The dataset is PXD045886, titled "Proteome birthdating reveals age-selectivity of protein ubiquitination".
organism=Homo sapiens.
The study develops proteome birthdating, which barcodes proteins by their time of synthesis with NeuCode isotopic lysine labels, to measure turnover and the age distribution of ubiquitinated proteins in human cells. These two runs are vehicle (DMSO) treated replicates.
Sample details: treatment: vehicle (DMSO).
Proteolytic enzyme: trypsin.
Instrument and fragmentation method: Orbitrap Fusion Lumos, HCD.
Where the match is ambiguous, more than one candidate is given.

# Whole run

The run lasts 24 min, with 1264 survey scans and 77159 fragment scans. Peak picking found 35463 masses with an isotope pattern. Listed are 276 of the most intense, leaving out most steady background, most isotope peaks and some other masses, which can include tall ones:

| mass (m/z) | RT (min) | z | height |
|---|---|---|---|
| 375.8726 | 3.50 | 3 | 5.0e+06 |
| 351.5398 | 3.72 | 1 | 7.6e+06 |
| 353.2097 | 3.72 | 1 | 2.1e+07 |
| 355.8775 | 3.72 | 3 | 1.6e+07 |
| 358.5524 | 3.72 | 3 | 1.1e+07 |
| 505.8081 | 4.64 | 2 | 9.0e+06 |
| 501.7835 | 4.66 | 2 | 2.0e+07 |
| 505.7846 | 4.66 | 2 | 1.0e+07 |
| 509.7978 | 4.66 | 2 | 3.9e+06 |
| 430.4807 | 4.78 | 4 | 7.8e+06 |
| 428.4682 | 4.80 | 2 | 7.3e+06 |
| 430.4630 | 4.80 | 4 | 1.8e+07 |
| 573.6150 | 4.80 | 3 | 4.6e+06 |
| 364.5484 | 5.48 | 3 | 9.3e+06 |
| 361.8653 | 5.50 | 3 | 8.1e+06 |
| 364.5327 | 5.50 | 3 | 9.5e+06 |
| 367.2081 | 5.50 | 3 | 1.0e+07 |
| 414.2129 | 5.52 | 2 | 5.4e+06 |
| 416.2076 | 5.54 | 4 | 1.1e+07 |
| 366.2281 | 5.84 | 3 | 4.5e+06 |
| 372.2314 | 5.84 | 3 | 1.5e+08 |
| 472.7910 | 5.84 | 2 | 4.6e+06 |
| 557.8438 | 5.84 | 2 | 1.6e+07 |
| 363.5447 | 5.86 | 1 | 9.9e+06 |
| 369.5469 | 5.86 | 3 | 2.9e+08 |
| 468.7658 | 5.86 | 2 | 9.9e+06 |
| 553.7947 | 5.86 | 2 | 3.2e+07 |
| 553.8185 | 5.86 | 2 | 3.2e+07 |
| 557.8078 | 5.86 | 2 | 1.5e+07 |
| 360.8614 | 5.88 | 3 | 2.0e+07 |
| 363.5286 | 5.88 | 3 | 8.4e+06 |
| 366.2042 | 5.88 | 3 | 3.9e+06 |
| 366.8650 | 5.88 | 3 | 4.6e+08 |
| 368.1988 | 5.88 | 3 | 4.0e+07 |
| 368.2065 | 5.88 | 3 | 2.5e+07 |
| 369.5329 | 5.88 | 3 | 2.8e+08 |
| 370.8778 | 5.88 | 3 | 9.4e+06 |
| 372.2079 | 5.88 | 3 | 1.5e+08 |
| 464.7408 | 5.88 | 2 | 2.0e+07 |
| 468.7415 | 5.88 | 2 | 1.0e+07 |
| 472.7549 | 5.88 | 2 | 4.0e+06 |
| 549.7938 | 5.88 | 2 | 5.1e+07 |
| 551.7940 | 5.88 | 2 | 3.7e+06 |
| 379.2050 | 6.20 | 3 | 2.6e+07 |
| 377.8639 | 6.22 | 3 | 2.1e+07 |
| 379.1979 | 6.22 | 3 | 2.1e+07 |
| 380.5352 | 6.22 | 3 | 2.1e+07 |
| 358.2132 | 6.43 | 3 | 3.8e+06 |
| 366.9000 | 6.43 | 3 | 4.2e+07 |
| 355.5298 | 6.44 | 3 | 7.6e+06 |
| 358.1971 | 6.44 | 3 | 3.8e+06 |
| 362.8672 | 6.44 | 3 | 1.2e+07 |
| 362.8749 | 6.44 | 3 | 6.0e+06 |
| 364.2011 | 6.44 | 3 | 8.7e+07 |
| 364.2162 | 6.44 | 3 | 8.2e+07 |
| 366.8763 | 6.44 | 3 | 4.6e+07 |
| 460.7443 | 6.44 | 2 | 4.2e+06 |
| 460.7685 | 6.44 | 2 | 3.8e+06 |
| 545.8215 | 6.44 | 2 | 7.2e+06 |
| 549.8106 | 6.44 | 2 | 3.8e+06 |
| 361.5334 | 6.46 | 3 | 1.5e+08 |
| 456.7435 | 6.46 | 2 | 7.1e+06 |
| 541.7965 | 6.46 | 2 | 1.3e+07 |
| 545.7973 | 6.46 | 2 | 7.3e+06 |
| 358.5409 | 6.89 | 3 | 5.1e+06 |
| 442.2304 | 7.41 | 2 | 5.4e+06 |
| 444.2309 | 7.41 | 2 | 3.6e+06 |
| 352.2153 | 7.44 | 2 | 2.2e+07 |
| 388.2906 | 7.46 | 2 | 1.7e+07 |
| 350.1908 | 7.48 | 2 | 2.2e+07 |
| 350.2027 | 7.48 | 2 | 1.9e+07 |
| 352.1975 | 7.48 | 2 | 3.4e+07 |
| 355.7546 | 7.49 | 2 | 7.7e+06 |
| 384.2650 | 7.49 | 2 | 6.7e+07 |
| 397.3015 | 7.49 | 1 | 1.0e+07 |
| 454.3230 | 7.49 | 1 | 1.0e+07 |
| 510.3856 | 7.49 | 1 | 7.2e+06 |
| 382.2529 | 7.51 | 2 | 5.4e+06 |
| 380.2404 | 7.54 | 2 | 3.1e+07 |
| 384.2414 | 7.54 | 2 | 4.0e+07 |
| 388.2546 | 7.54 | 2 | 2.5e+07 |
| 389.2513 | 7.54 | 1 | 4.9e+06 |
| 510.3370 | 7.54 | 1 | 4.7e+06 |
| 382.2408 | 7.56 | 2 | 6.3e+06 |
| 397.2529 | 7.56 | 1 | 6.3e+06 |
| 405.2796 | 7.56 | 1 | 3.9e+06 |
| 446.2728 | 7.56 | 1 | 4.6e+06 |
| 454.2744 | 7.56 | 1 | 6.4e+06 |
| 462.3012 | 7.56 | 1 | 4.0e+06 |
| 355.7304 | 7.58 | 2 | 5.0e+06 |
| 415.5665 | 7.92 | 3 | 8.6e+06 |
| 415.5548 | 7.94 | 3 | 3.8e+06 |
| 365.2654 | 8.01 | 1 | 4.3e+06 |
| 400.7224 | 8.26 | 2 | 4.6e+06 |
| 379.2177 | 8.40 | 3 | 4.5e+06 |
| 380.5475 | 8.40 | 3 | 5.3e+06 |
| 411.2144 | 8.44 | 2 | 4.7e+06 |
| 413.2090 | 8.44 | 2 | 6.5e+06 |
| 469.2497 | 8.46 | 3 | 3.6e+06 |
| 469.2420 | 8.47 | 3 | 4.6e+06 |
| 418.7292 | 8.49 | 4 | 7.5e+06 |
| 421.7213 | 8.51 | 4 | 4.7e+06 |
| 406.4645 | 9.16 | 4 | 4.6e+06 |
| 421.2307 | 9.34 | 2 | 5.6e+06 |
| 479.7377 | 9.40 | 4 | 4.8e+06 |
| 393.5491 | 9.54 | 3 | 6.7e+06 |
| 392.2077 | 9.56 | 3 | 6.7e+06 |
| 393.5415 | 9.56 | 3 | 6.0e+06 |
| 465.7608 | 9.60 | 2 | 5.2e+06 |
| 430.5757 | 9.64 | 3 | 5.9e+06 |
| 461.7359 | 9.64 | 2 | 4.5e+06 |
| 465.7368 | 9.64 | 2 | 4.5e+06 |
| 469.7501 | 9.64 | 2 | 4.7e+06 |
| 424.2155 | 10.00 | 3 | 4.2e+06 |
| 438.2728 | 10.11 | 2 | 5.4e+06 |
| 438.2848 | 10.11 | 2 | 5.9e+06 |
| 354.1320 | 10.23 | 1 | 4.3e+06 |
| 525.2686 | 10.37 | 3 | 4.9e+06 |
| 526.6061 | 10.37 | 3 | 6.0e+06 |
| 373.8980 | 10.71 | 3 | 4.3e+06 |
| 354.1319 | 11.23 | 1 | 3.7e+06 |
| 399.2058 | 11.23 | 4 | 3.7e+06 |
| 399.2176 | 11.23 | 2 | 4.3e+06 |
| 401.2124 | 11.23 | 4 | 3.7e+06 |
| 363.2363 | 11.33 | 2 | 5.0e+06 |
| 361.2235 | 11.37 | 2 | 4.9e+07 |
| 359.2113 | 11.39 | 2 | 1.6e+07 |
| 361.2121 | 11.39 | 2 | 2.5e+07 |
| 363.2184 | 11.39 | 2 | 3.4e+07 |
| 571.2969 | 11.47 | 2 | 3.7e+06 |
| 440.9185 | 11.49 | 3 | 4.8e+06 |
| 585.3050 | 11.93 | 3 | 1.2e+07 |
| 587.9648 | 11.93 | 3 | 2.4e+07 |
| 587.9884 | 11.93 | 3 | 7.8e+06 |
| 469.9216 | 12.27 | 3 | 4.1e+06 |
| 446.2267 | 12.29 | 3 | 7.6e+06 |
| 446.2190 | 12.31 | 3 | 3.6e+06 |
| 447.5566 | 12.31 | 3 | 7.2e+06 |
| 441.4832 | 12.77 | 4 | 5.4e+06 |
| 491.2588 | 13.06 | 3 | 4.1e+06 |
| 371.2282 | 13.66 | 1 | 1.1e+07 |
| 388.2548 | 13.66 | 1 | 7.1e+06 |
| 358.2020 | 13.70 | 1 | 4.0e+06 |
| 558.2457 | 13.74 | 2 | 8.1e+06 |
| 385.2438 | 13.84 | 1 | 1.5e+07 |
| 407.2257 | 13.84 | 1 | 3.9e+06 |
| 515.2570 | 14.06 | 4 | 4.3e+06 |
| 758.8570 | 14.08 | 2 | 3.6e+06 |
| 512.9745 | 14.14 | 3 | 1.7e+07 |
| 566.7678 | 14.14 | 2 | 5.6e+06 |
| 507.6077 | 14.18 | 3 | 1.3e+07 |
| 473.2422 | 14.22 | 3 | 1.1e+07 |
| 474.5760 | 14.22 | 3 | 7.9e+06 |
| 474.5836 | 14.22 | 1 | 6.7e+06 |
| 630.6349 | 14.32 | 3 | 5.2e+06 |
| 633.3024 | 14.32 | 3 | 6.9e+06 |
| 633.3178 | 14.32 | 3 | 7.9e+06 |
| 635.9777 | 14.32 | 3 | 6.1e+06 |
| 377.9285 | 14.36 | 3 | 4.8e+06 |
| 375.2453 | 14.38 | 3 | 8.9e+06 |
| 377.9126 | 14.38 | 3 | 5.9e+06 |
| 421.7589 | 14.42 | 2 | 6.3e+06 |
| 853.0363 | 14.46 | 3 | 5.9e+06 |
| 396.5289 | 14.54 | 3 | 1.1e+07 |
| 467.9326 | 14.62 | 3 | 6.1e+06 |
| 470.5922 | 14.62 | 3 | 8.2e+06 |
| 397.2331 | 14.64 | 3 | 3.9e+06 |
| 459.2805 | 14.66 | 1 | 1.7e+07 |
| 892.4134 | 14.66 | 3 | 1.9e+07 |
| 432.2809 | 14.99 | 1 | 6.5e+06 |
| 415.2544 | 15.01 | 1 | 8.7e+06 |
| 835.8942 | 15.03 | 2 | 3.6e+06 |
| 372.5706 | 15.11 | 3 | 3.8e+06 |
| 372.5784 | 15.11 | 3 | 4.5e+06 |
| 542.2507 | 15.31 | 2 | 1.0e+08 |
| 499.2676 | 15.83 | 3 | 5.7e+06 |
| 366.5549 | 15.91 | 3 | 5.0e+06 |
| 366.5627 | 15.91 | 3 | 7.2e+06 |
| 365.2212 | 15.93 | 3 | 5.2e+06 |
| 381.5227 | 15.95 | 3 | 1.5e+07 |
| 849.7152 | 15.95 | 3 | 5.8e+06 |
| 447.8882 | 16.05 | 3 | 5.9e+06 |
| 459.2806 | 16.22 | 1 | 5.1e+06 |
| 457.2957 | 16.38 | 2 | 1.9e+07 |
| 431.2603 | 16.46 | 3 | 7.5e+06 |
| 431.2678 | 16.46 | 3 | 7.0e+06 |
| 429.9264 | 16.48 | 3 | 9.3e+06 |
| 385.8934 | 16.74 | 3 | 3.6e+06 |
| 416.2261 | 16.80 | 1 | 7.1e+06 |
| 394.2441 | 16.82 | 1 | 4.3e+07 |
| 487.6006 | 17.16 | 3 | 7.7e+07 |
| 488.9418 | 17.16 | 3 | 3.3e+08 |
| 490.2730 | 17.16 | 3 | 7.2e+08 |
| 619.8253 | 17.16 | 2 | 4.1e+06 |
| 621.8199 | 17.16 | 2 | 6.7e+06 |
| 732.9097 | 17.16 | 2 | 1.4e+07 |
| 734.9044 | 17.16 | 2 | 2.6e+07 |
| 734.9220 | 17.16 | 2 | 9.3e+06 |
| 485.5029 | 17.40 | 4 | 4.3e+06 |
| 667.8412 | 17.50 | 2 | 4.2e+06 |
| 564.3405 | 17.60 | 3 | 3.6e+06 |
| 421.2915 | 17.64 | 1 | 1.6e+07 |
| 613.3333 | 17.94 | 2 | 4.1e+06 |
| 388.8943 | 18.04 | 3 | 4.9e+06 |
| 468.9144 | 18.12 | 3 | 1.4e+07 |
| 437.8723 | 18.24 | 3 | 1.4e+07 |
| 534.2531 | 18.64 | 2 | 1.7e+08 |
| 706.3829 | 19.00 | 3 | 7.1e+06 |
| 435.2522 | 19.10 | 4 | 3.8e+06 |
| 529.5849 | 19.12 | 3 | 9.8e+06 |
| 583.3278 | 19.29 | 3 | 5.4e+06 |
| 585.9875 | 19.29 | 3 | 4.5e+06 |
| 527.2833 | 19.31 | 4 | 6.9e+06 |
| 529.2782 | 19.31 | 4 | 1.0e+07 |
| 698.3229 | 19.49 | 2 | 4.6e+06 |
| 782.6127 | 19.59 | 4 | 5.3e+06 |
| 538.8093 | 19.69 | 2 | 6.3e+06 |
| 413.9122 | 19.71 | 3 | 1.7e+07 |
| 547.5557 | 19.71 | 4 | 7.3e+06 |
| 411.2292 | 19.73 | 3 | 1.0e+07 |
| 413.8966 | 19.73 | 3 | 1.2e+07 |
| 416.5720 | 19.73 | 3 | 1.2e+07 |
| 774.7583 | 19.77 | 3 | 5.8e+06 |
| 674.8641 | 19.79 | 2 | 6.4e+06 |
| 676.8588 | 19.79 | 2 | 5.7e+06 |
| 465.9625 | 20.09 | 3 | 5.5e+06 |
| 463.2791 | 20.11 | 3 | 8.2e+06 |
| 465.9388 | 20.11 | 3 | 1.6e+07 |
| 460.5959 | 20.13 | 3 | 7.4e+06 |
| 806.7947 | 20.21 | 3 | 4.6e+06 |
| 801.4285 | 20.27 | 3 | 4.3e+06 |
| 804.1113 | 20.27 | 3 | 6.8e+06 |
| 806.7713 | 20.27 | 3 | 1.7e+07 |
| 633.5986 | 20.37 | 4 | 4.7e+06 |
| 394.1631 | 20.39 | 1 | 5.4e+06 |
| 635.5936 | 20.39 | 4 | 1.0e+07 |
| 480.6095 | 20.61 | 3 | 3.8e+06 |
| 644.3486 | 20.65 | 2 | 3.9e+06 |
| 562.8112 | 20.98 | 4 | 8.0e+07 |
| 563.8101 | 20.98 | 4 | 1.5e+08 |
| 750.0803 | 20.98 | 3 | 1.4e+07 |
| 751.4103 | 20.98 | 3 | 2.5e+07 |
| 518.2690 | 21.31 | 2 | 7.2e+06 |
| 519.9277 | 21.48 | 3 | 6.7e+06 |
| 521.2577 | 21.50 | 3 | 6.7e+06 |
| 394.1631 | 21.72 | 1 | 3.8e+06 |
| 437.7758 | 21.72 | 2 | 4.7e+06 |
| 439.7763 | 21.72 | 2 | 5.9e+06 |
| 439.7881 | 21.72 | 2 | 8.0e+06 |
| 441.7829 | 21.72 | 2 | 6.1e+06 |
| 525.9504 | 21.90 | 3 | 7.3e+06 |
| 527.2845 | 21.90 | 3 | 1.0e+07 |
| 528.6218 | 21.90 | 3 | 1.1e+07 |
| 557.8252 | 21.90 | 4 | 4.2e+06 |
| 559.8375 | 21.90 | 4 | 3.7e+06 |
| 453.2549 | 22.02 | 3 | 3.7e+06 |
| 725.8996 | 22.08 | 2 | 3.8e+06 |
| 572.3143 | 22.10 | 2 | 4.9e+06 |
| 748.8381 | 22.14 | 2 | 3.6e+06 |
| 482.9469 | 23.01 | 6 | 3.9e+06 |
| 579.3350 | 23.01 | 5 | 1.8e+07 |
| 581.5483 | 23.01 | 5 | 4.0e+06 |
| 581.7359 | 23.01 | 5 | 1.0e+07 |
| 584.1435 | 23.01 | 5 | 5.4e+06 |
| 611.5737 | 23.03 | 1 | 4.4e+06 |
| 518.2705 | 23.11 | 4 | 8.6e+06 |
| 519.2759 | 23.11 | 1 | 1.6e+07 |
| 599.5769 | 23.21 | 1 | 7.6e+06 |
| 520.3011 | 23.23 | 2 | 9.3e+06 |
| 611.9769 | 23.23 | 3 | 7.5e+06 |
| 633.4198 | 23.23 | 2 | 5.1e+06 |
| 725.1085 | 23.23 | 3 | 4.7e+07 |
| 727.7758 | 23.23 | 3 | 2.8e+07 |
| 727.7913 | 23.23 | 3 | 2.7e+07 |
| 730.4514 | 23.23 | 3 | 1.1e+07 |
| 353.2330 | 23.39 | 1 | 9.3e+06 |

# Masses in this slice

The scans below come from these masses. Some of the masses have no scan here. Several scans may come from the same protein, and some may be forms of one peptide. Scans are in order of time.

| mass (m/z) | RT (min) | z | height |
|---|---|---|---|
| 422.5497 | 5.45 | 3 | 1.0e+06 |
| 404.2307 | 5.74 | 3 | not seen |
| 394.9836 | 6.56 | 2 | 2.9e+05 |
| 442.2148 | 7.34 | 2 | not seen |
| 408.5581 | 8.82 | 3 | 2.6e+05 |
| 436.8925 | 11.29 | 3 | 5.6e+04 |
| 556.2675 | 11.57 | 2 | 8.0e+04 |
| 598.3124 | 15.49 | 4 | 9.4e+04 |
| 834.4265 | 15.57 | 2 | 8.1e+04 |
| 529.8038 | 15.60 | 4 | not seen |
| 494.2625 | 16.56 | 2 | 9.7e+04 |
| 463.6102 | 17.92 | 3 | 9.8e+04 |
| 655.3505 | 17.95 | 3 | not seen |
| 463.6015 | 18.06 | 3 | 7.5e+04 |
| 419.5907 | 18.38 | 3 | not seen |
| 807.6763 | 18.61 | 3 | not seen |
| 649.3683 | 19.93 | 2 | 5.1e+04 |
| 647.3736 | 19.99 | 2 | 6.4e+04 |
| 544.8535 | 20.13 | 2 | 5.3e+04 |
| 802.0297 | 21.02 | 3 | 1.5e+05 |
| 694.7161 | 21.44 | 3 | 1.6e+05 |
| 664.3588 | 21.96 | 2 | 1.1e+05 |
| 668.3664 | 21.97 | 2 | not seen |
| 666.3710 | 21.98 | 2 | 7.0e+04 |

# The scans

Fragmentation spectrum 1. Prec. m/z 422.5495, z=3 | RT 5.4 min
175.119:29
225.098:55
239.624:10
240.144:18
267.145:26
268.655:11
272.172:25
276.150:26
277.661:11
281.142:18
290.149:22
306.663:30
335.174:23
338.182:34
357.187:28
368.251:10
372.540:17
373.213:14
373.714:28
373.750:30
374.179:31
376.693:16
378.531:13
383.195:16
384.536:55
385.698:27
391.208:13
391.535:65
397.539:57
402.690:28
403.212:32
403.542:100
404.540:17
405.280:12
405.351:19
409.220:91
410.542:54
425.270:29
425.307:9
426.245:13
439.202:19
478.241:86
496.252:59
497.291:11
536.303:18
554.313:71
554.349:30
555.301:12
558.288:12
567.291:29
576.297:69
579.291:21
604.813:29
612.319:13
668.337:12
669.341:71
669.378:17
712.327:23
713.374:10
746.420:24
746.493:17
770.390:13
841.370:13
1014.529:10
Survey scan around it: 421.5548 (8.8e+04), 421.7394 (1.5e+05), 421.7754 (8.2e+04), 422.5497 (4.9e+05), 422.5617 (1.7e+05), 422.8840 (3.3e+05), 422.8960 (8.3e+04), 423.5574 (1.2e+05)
Peak identities: none made
Possible identities: no confident match

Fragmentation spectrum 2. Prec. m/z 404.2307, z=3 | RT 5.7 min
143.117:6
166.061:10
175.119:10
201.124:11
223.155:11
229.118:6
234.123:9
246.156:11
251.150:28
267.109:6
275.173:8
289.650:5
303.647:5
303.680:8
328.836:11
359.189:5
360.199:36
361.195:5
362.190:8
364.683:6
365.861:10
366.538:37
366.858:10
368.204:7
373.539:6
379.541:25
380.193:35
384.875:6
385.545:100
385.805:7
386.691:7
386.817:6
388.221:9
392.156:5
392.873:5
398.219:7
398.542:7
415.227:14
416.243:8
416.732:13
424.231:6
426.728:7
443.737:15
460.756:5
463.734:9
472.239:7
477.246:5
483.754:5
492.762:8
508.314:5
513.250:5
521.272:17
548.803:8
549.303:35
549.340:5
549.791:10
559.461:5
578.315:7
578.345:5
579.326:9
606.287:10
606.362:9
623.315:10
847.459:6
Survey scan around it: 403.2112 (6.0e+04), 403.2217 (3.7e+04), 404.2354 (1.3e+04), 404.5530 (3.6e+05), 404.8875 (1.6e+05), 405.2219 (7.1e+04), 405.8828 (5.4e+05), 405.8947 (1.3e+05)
Peak identities:
175.119 y1
549.303 y11^2+
366.538 y11^3+
398.219 y4-18
Possible identities:
1. LPGGARRSSPGR	0.15
2. LLHELVYASR[+10.0083]	0.15
3. another sequence or form	0.70

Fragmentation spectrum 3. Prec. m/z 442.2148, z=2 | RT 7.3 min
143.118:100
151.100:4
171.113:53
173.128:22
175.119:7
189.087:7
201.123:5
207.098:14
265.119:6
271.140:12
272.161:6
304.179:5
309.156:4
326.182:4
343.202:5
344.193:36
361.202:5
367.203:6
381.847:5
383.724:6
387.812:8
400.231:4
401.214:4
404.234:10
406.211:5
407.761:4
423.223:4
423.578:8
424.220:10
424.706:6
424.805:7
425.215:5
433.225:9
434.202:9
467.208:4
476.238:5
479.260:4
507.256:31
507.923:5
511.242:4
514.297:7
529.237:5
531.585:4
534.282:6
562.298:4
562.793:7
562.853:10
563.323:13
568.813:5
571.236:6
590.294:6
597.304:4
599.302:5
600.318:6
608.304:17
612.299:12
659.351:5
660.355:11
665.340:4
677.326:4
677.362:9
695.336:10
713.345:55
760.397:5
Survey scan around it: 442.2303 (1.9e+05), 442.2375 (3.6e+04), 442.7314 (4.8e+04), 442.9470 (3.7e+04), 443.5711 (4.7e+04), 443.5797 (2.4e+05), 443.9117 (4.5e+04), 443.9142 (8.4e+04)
Peak identities: none made
Possible identities: none found

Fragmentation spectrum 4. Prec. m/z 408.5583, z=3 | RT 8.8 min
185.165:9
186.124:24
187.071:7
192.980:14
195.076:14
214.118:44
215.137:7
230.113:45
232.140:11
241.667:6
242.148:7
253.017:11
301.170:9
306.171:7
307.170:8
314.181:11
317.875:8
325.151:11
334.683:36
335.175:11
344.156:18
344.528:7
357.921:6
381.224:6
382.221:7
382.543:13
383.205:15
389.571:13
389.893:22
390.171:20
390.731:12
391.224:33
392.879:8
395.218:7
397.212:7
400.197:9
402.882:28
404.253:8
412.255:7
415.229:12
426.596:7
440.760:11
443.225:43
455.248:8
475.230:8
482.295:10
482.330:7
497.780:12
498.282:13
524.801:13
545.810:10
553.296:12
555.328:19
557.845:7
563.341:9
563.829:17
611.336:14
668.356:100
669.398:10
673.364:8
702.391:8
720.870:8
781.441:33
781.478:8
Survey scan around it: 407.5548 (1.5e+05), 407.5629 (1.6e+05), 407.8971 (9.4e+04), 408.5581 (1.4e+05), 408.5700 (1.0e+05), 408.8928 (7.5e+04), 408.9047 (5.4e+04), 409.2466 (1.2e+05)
Peak identities: none made
Possible identities: unassigned

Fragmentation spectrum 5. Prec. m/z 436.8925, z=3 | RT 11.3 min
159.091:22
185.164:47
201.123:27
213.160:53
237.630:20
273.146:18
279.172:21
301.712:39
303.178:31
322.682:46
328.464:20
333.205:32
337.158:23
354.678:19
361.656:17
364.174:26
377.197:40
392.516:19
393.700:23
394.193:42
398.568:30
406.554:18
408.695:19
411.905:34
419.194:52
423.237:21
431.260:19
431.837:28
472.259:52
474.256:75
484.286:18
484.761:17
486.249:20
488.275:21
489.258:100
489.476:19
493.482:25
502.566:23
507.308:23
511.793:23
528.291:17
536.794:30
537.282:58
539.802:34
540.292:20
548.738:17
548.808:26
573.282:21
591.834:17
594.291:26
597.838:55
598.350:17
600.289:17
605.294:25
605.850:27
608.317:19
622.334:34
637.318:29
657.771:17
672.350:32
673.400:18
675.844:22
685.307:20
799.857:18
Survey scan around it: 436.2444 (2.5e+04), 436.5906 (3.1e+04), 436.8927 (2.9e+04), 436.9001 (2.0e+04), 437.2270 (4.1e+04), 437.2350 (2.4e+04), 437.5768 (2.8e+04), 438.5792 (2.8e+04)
Peak identities:
377.197 y3
474.256 y4
237.630 y4^2+
637.318 y5
573.282 b4
672.350 b5
Possible identities:
1. C[+57.0215]GK[+114.0429]IVYPTEK	0.90
Source protein: LIM and SH3 domain protein 1 (LASP1, Q14847)

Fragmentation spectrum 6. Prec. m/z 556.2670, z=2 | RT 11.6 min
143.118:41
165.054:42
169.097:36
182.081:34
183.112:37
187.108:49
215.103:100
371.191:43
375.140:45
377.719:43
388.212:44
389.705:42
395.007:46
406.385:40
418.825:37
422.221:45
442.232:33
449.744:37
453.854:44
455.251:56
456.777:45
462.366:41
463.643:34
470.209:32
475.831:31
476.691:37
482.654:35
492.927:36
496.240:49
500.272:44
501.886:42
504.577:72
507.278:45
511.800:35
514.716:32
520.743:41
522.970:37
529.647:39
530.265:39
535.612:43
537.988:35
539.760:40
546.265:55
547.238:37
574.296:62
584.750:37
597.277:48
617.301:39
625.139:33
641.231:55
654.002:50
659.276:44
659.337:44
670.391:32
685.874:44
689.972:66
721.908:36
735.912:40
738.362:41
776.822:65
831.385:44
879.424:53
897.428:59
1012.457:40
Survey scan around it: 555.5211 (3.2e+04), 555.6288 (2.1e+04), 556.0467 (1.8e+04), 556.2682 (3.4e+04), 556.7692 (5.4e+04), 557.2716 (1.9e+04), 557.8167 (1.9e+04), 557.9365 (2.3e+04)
Peak identities: none made
Possible identities: no reliable match

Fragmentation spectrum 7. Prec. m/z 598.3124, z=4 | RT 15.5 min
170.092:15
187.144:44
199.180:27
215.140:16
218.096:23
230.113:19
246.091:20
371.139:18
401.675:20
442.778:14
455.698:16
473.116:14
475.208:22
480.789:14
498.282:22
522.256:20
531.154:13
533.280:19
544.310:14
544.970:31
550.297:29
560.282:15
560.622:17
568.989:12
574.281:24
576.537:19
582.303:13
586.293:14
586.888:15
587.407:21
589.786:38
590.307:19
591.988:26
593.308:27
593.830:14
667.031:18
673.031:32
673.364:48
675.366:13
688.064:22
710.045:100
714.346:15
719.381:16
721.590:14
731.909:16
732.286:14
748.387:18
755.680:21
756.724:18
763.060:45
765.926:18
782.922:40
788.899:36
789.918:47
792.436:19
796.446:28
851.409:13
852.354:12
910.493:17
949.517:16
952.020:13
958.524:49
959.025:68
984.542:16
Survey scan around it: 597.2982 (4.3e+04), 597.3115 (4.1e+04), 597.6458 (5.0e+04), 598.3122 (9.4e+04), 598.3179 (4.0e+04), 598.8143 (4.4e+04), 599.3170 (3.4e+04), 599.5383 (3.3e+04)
Peak identities:
675.366 y11^2+
731.909 y12^2+
958.524 y16^2+
673.031 y17^3+
246.091 b2
949.517 y16-18^2+
218.096 a2
673.364 y17^3+ isotope
959.025 y16^2+ isotope
Possible identities:
1. NMQTPDIQLVHHSAIQKSTK[+114.0429]	0.80
2. NMQTPDIQLVHHSAIQK[+114.0429]STK	0.10
Source protein: Epsilon-sarcoglycan (SGCE, O43556)

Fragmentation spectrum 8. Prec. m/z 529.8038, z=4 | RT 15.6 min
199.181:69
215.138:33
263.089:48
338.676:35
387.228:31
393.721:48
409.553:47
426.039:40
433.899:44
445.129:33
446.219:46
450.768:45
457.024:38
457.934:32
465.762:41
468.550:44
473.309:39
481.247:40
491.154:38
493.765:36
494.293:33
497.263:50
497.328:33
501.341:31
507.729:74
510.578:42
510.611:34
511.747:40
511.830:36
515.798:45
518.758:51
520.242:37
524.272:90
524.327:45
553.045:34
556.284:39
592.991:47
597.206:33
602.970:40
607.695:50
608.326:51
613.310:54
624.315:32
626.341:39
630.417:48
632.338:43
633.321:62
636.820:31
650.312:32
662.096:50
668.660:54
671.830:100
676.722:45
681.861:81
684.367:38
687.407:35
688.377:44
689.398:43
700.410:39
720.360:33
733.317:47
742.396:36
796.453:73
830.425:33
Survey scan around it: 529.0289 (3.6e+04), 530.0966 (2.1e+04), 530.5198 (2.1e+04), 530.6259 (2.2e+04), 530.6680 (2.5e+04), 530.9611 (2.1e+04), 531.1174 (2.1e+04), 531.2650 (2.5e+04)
Peak identities:
830.425 y14-18^2+
Possible identities:
1. VLILNDNLISFLPDNIFR	0.25
2. another sequence or form	0.75

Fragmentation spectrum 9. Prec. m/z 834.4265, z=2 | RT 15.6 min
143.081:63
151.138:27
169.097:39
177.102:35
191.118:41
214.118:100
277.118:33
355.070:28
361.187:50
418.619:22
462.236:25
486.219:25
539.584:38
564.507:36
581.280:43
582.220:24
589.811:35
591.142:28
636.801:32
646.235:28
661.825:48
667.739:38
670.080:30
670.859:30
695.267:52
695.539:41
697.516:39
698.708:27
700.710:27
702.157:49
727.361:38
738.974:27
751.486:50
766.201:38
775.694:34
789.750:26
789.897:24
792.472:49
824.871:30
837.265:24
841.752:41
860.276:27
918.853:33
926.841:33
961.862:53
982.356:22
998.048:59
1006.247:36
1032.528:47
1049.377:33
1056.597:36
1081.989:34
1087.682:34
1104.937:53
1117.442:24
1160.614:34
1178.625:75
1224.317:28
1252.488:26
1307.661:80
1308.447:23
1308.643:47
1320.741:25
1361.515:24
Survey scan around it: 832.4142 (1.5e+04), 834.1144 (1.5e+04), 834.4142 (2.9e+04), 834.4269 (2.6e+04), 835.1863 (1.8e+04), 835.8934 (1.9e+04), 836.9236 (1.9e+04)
Peak identities:
151.138 y1
792.472 y7
1178.625 y10
589.811 y10^2+
1307.661 y11
143.081 b2
214.118 b3
361.187 b4
1160.614 y10-18
789.897 y14-18^2+
Possible identities:
1. AAAFEEQENETVVVK[+4.0251]	0.70
2. another sequence or form	0.30
Source protein: Talin-1 (TLN1, Q9Y490), if the peptide is right

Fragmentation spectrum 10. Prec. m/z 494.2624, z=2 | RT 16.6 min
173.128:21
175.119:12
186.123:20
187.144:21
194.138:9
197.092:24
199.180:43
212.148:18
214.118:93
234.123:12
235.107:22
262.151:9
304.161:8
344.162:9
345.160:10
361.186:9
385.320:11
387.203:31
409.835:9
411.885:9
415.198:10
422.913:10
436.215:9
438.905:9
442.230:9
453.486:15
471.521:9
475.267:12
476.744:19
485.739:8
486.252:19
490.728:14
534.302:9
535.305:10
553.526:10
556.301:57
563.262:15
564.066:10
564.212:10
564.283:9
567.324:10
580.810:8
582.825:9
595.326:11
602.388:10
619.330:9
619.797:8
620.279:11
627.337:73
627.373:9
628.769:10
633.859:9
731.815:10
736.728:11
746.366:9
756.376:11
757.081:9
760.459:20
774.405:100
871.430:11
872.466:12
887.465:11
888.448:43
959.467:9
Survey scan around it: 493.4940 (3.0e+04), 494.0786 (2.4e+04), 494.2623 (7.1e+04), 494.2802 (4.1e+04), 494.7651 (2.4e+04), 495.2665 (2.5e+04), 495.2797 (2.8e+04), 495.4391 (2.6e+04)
Peak identities:
175.119 y1
556.301 y4
627.337 y5
774.405 y6
888.448 y7
214.118 b2
361.186 b3
871.430 y7-17
436.215 y7-17^2+
197.092 b2-17
344.162 b3-17
415.198 b4-17
186.123 a2
Possible identities:
1. VNFAHFPR	0.80
2. another sequence or form	0.20
Source protein: Leucine-rich repeat transmembrane neuronal protein 1 (LRRTM1, Q86UE6), if the peptide is right

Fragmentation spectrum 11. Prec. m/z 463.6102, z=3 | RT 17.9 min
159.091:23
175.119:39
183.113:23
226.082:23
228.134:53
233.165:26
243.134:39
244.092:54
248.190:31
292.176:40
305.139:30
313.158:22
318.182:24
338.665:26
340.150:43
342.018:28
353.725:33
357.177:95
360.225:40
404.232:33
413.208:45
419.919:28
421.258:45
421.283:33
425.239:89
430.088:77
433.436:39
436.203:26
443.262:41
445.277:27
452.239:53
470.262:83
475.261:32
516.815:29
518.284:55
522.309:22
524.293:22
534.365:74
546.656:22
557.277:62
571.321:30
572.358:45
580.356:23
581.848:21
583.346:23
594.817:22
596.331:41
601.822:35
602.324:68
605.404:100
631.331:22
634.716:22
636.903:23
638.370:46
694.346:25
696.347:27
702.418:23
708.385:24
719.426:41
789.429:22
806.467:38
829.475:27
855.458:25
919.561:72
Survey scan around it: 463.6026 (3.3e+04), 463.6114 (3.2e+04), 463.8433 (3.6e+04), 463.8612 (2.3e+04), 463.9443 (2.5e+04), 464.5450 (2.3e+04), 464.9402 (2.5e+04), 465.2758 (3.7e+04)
Peak identities: none made
Possible identities: not identified

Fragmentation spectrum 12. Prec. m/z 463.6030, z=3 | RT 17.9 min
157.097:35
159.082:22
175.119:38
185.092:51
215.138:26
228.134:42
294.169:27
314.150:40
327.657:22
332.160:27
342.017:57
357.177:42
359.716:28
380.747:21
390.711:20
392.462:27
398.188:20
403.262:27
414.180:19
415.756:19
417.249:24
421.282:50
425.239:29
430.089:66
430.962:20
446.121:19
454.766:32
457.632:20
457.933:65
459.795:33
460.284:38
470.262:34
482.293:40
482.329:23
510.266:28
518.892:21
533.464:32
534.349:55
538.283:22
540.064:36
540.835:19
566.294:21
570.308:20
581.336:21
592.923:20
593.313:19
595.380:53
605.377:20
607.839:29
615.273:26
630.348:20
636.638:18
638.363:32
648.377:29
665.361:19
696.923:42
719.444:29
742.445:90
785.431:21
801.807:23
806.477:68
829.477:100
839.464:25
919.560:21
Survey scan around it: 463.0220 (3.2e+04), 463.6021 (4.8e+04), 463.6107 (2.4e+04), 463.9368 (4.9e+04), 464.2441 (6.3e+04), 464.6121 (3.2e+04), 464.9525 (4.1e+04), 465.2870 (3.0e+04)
Peak identities: none made
Possible identities: unassigned

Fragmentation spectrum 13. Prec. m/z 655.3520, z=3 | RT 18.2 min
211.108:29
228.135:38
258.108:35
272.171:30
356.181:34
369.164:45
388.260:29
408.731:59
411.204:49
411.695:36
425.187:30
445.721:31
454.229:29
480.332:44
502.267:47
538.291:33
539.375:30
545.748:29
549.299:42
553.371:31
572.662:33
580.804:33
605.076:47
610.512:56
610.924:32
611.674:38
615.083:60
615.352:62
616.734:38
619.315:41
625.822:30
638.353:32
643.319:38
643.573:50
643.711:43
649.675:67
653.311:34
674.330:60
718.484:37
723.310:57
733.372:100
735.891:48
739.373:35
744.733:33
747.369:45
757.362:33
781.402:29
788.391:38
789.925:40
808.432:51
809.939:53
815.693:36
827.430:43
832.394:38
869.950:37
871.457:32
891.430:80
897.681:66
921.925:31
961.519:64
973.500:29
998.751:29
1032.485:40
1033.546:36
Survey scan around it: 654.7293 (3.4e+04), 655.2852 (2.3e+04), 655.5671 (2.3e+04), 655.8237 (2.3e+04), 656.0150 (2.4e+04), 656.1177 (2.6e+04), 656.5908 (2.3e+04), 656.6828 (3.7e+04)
Peak identities:
961.519 y9
733.372 y14^2+
789.925 y15^2+
228.135 b2
781.402 y15-17^2+
211.108 b2-17
649.675 precursor-17^3+
Possible identities:
1. VQASLAANTFTITGHAETK[+4.0251]	0.60
2. another sequence or form	0.40
Source protein: Transcription factor BTF3 (BTF3, P20290), if the peptide is right

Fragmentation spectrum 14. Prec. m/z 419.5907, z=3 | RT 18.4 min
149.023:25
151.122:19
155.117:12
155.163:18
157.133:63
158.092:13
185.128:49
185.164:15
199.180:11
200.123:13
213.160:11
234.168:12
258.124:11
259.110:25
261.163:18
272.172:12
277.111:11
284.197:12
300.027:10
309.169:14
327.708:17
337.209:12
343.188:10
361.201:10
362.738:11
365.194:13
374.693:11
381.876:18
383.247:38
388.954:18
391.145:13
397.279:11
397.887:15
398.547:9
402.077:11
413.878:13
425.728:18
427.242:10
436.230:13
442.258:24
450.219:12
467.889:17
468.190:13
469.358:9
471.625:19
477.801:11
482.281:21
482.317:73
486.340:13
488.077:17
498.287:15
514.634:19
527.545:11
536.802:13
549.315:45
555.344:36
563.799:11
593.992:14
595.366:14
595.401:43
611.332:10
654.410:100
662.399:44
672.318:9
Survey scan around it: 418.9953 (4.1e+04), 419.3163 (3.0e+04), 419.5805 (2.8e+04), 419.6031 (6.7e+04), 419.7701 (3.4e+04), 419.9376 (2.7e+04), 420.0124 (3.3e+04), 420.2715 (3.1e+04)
Peak identities:
482.281 y4
595.366 y5
365.194 b3
436.230 b4
549.315 b5
662.399 b6
Possible identities:
1. NLHALILVNNK[+8.0142]	0.55
2. another sequence or form	0.45
Source protein: Decorin (DCN, P07585), if the peptide is right

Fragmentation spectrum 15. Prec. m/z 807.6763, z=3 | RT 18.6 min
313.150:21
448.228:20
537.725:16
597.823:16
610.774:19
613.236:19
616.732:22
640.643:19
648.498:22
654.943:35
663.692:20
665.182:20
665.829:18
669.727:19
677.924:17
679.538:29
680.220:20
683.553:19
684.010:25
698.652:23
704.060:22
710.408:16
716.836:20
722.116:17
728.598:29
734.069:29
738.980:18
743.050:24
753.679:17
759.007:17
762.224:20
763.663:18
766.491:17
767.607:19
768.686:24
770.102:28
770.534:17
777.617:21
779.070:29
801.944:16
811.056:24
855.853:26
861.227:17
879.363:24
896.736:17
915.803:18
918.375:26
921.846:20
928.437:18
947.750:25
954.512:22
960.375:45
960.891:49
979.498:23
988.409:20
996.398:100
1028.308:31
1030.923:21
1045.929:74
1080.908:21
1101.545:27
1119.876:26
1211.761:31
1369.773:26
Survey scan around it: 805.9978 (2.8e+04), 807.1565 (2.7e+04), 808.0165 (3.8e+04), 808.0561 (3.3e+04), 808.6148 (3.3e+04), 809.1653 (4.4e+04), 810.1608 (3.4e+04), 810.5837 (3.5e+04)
Peak identities:
448.228 y3
918.375 y6
879.363 y13^2+
960.891 y14^2+
996.398 y15^2+
1045.929 y16^2+
313.150 b4-18
Possible identities:
1. GSSVVAYEGQSWHDYC[+57.0215]FHC[+57.0215]K[+4.0251]	0.70
2. another sequence or form	0.30
Source protein: Isoform 1 of Four and a half LIM domains protein 1 (FHL1, Q13642-1) (or a close relative), if the peptide is right

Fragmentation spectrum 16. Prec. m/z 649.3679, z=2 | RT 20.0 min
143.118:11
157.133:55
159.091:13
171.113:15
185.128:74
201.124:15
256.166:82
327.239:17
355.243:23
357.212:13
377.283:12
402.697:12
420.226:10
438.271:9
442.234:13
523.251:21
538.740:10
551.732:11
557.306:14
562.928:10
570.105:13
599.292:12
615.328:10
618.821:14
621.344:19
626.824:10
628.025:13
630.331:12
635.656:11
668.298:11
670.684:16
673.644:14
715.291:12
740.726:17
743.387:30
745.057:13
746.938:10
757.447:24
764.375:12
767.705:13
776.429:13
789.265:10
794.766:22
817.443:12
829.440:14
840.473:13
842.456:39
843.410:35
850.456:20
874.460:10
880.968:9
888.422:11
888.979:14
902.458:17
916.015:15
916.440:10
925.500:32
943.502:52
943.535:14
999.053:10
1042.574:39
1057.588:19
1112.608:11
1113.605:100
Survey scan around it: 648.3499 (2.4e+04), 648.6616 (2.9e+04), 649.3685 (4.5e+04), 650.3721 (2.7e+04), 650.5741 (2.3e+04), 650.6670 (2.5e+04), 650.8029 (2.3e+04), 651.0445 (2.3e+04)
Peak identities:
355.243 y3
615.328 y5
743.387 y6
842.456 y7
1113.605 y10
557.306 y10^2+
185.128 b2
256.166 b3
943.502 b9
1042.574 b10
925.500 y8-18
438.271 b5-18
157.133 a2
143.118 internal-AV-28
171.113 internal-AV
201.124 internal-VT
Possible identities:
1. AIAVTVQEMVTK[+8.0142]	0.99
Source protein: Talin-1 (TLN1, Q9Y490)

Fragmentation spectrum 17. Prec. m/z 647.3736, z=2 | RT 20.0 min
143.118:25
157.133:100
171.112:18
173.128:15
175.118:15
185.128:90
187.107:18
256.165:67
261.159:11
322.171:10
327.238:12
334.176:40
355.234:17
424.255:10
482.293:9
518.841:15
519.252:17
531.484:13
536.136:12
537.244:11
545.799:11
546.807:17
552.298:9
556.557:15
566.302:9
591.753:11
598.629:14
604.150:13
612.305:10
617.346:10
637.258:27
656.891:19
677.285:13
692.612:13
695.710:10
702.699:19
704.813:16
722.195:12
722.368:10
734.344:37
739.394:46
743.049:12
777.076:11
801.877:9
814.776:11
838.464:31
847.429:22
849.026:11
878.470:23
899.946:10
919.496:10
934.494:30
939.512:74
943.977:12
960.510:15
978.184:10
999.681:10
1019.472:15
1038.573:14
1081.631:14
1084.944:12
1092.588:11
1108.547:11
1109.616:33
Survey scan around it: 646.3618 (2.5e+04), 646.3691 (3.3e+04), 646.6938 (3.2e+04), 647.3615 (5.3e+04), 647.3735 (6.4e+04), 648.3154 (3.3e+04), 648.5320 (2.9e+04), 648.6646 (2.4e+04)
Relative to scan 16, this peptide measures about 3.99 Da lighter. Recurring here: scan 16's b2 and b3. Moved by the same mass: scan 16's y6 to 739.394, y7 to 838.464, y10 to 1109.616.
Peak identities:
482.293 y4
739.394 y6
838.464 y7
939.512 y8
1038.573 y9
1109.616 y10
185.128 b2
256.165 b3
355.234 b4
722.368 y6-17
1092.588 y10-17
157.133 a2
327.238 a4
143.118 internal-AV-28
171.112 internal-AV
Possible identities:
1. AIAVTVQEMVTK[+4.0251]	0.99
Source protein: Talin-1 (TLN1, Q9Y490)

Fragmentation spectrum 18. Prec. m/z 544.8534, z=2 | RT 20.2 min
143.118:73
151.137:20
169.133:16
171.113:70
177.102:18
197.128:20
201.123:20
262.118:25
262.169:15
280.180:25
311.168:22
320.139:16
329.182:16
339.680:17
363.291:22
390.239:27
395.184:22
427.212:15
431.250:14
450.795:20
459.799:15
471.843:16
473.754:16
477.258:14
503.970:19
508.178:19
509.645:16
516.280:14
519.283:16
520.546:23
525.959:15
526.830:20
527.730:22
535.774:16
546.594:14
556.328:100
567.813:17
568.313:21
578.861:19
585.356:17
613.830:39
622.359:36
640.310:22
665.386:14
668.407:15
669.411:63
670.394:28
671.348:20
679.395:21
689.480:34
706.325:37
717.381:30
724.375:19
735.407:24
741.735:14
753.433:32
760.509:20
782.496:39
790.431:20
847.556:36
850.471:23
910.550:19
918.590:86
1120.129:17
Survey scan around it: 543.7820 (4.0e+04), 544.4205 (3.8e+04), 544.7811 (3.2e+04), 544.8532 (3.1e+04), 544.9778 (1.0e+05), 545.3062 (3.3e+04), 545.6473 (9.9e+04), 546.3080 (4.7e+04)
Peak identities:
151.137 y1
363.291 y3
689.480 y7
847.556 y9
918.590 y10
459.799 y10^2+
171.113 b2
329.182 b4
450.795 y10-18^2+
311.168 b4-18
143.118 a2
Possible identities:
1. AVASAAAALVLK[+4.0251]	0.99
Source protein: Talin-1 (TLN1, Q9Y490)

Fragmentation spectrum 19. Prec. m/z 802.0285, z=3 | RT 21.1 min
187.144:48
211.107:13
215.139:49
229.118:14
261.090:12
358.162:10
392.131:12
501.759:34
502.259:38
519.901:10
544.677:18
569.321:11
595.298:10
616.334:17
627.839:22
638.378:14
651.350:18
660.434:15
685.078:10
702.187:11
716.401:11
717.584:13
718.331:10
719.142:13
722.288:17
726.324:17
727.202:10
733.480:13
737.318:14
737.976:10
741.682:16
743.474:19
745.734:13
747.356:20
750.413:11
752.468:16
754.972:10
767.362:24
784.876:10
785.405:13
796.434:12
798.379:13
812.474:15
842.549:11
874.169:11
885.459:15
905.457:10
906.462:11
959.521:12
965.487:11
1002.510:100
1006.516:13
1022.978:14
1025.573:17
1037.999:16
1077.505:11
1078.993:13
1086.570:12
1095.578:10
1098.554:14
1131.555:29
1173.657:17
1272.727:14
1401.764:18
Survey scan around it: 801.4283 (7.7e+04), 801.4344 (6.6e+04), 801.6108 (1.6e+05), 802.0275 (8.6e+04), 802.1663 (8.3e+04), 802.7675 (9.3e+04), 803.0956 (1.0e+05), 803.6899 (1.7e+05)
Peak identities:
747.356 y12^2+
Possible identities:
1. AC[+57.0215]EFAGFQC[+57.0215]QIQFGPHNEQK[+8.0142]	0.55
2. QPSSSRRDSSWSETSEASYSGL	0.10
3. another sequence or form	0.35
Source protein: Talin-1 (TLN1, Q9Y490), if the peptide is right

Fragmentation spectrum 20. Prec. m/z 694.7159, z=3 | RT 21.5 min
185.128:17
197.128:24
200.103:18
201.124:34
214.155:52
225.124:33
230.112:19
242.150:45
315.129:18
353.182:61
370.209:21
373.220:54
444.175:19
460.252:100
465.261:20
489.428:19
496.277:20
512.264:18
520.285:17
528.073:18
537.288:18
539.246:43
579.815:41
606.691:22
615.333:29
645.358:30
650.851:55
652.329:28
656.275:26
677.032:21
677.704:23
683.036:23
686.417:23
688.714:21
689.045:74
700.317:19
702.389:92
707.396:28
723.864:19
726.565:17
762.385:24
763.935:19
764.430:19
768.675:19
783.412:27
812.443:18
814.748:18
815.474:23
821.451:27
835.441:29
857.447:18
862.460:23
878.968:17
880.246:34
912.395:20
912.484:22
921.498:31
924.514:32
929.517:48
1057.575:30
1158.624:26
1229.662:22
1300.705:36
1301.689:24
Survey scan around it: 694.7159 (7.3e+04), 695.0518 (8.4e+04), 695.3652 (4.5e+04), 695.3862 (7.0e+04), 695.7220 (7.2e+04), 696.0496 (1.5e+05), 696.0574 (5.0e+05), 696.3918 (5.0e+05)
Peak identities:
373.220 y3
460.252 y4
702.389 y5
815.474 y6
929.517 y7
465.261 y7^2+
1057.575 y8
1158.624 y9
579.815 y9^2+
1229.662 y10
615.333 y10^2+
1300.705 y11
650.851 y11^2+
707.396 y12^2+
763.935 y13^2+
821.451 y14^2+
242.150 b2
370.209 b3
924.514 b9
912.484 y7-17
520.285 y8-18^2+
812.443 y14-18^2+
225.124 b2-17
353.182 b3-17
539.246 b5-17
652.329 b6-17
764.430 b7-18
214.155 a2
688.714 precursor-18^3+
689.045 precursor-17^3+
185.128 internal-LA
200.103 internal-QA
230.112 internal-TQ
315.129 internal-QAD
Possible identities:
1. QLQADILAATQNLK[+114.0429]SPTR	0.99
Source protein: Transmembrane protein 119 (TMEM119, Q4V9L6)

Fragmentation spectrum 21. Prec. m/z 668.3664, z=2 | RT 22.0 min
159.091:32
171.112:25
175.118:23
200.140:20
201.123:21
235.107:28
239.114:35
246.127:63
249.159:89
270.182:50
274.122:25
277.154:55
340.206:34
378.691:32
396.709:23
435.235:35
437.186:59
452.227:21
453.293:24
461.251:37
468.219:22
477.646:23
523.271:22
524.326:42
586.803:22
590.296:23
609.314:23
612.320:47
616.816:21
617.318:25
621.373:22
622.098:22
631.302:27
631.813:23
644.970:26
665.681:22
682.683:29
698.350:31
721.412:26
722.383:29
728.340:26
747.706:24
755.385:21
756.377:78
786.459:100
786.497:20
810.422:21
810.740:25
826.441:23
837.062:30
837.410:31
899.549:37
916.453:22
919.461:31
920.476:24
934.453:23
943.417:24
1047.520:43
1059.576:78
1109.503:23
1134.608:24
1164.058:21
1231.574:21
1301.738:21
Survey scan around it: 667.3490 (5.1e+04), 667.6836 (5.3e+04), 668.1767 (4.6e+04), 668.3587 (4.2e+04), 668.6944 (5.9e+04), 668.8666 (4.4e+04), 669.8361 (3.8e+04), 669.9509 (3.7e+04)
Peak identities:
340.206 y3
453.293 y4
524.326 y5
786.459 y7
899.549 y8
1059.576 y9
277.154 b2
437.186 b3
249.159 a2
Possible identities:
1. LYC[+57.0215]IYVAIGQK[+8.0142]	0.99
Source protein: ATP synthase F(1) complex subunit alpha, mitochondrial (ATP5F1A, P25705)

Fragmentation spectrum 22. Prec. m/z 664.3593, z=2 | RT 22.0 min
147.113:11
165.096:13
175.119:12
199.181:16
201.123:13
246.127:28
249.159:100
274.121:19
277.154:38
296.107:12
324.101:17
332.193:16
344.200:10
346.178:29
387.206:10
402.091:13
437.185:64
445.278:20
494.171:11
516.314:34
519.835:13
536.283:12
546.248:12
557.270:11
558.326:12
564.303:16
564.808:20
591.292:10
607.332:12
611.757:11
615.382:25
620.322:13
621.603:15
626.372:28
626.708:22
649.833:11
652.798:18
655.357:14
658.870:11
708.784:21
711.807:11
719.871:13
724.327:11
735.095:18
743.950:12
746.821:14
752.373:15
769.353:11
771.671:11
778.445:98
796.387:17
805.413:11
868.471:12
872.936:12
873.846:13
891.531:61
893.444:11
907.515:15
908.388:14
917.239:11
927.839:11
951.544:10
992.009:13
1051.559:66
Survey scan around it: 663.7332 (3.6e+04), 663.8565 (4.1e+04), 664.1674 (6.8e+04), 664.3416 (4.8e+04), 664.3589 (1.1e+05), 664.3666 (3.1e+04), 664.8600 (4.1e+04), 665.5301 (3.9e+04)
Against scan 21, the neutral mass is about 8.01 Da lighter. The peaks in common include scan 21's b2 and b3. Moved by the same mass: that scan's y3 to 332.193, y4 to 445.278, y5 to 516.314, y7 to 778.445, y8 to 891.531.
Peak identities:
147.113 y1
332.193 y3
445.278 y4
516.314 y5
615.382 y6
778.445 y7
891.531 y8
1051.559 y9
277.154 b2
437.185 b3
249.159 a2
655.357 precursor-18^2+
246.127 internal-C[+57.0215]I-28
274.121 internal-C[+57.0215]I
296.107 internal-YC[+57.0215]-28
324.101 internal-YC[+57.0215]
Possible identities:
1. LYC[+57.0215]IYVAIGQK	0.99
Source protein: ATP synthase F(1) complex subunit alpha, mitochondrial (ATP5F1A, P25705)

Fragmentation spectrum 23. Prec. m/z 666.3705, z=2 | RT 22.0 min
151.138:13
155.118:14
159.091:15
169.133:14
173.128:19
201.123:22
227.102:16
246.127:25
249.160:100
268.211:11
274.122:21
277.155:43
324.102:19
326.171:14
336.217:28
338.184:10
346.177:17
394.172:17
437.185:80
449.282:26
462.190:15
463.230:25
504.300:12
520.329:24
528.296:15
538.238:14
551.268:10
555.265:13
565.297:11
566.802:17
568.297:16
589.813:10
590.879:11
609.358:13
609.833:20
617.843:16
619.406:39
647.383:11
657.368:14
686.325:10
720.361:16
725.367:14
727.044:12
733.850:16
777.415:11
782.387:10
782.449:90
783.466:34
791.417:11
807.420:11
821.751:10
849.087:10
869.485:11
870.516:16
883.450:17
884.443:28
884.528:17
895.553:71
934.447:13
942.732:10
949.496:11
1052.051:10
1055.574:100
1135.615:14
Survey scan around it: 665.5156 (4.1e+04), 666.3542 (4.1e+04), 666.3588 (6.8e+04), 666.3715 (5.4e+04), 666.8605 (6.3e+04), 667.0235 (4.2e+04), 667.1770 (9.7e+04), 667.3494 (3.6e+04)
Against scan 22, this peptide measures about 4.02 Da heavier. Recurring here: that scan's b2 and b3. Moved by the same mass: scan 22's y1 to 151.138, y3 to 336.217, y6 to 619.406, y8 to 895.553, y9 to 1055.574.
Peak identities:
151.138 y1
336.217 y3
619.406 y6
895.553 y8
1055.574 y9
528.296 y9^2+
609.833 y10^2+
277.155 b2
437.185 b3
249.160 a2
657.368 precursor-18^2+
246.127 internal-C[+57.0215]I-28
274.122 internal-C[+57.0215]I
324.102 internal-YC[+57.0215]
Possible identities:
1. LYC[+57.0215]IYVAIGQK[+4.0251]	0.99
Source protein: ATP synthase F(1) complex subunit alpha, mitochondrial (ATP5F1A, P25705)

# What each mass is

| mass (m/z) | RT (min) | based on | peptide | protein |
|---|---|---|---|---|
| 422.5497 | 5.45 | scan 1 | unassigned | - |
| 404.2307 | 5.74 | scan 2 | LPGGARRSSPGR (only a guess) | - |
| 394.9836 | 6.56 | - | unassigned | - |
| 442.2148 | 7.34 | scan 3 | unassigned | - |
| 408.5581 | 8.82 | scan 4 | unassigned | - |
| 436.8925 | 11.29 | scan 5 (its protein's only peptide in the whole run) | C[+57.0215]GK[+114.0429]IVYPTEK | LASP1 (rests on one peptide) |
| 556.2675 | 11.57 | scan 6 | unassigned | - |
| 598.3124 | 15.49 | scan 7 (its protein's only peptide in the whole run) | NMQTPDIQLVHHSAIQKSTK[+114.0429] (site uncertain) | SGCE (rests on one peptide) |
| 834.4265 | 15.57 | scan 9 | AAAFEEQENETVVVK[+4.0251] (uncertain) | TLN1, if the peptide is right |
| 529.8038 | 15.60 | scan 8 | VLILNDNLISFLPDNIFR (only a guess) | - |
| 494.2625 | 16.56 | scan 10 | VNFAHFPR (uncertain) | LRRTM1, if the peptide is right |
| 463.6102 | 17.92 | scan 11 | unassigned | - |
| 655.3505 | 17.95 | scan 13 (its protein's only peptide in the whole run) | VQASLAANTFTITGHAETK[+4.0251] (uncertain) | BTF3, if the peptide is right (rests on one peptide) |
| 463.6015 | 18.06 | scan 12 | unassigned | - |
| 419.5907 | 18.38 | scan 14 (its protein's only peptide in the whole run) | NLHALILVNNK[+8.0142] (uncertain) | DCN, if the peptide is right (rests on one peptide) |
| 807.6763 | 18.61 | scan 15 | GSSVVAYEGQSWHDYC[+57.0215]FHC[+57.0215]K[+4.0251] (uncertain) | FHL1 (or a close relative), if the peptide is right |
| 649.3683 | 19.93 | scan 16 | AIAVTVQEMVTK[+8.0142] | TLN1 |
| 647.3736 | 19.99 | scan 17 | AIAVTVQEMVTK[+4.0251] | TLN1 |
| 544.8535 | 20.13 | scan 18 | AVASAAAALVLK[+4.0251] | TLN1 |
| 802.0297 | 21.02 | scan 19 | AC[+57.0215]EFAGFQC[+57.0215]QIQFGPHNEQK[+8.0142] (uncertain) | TLN1, if the peptide is right |
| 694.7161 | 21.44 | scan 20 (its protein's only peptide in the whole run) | QLQADILAATQNLK[+114.0429]SPTR | TMEM119 (rests on one peptide) |
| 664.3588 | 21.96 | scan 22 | LYC[+57.0215]IYVAIGQK | ATP5F1A |
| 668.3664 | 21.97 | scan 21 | LYC[+57.0215]IYVAIGQK[+8.0142] | ATP5F1A |
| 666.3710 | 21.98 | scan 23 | LYC[+57.0215]IYVAIGQK[+4.0251] | ATP5F1A |

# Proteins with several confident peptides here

- Scans 16, 17 and 18: 2 peptides of Talin-1 (TLN1, Q9Y490). These scans cover residues 674-685 and 1863-1874 of its 2541 residues. Scans 9 and 19 may belong here too.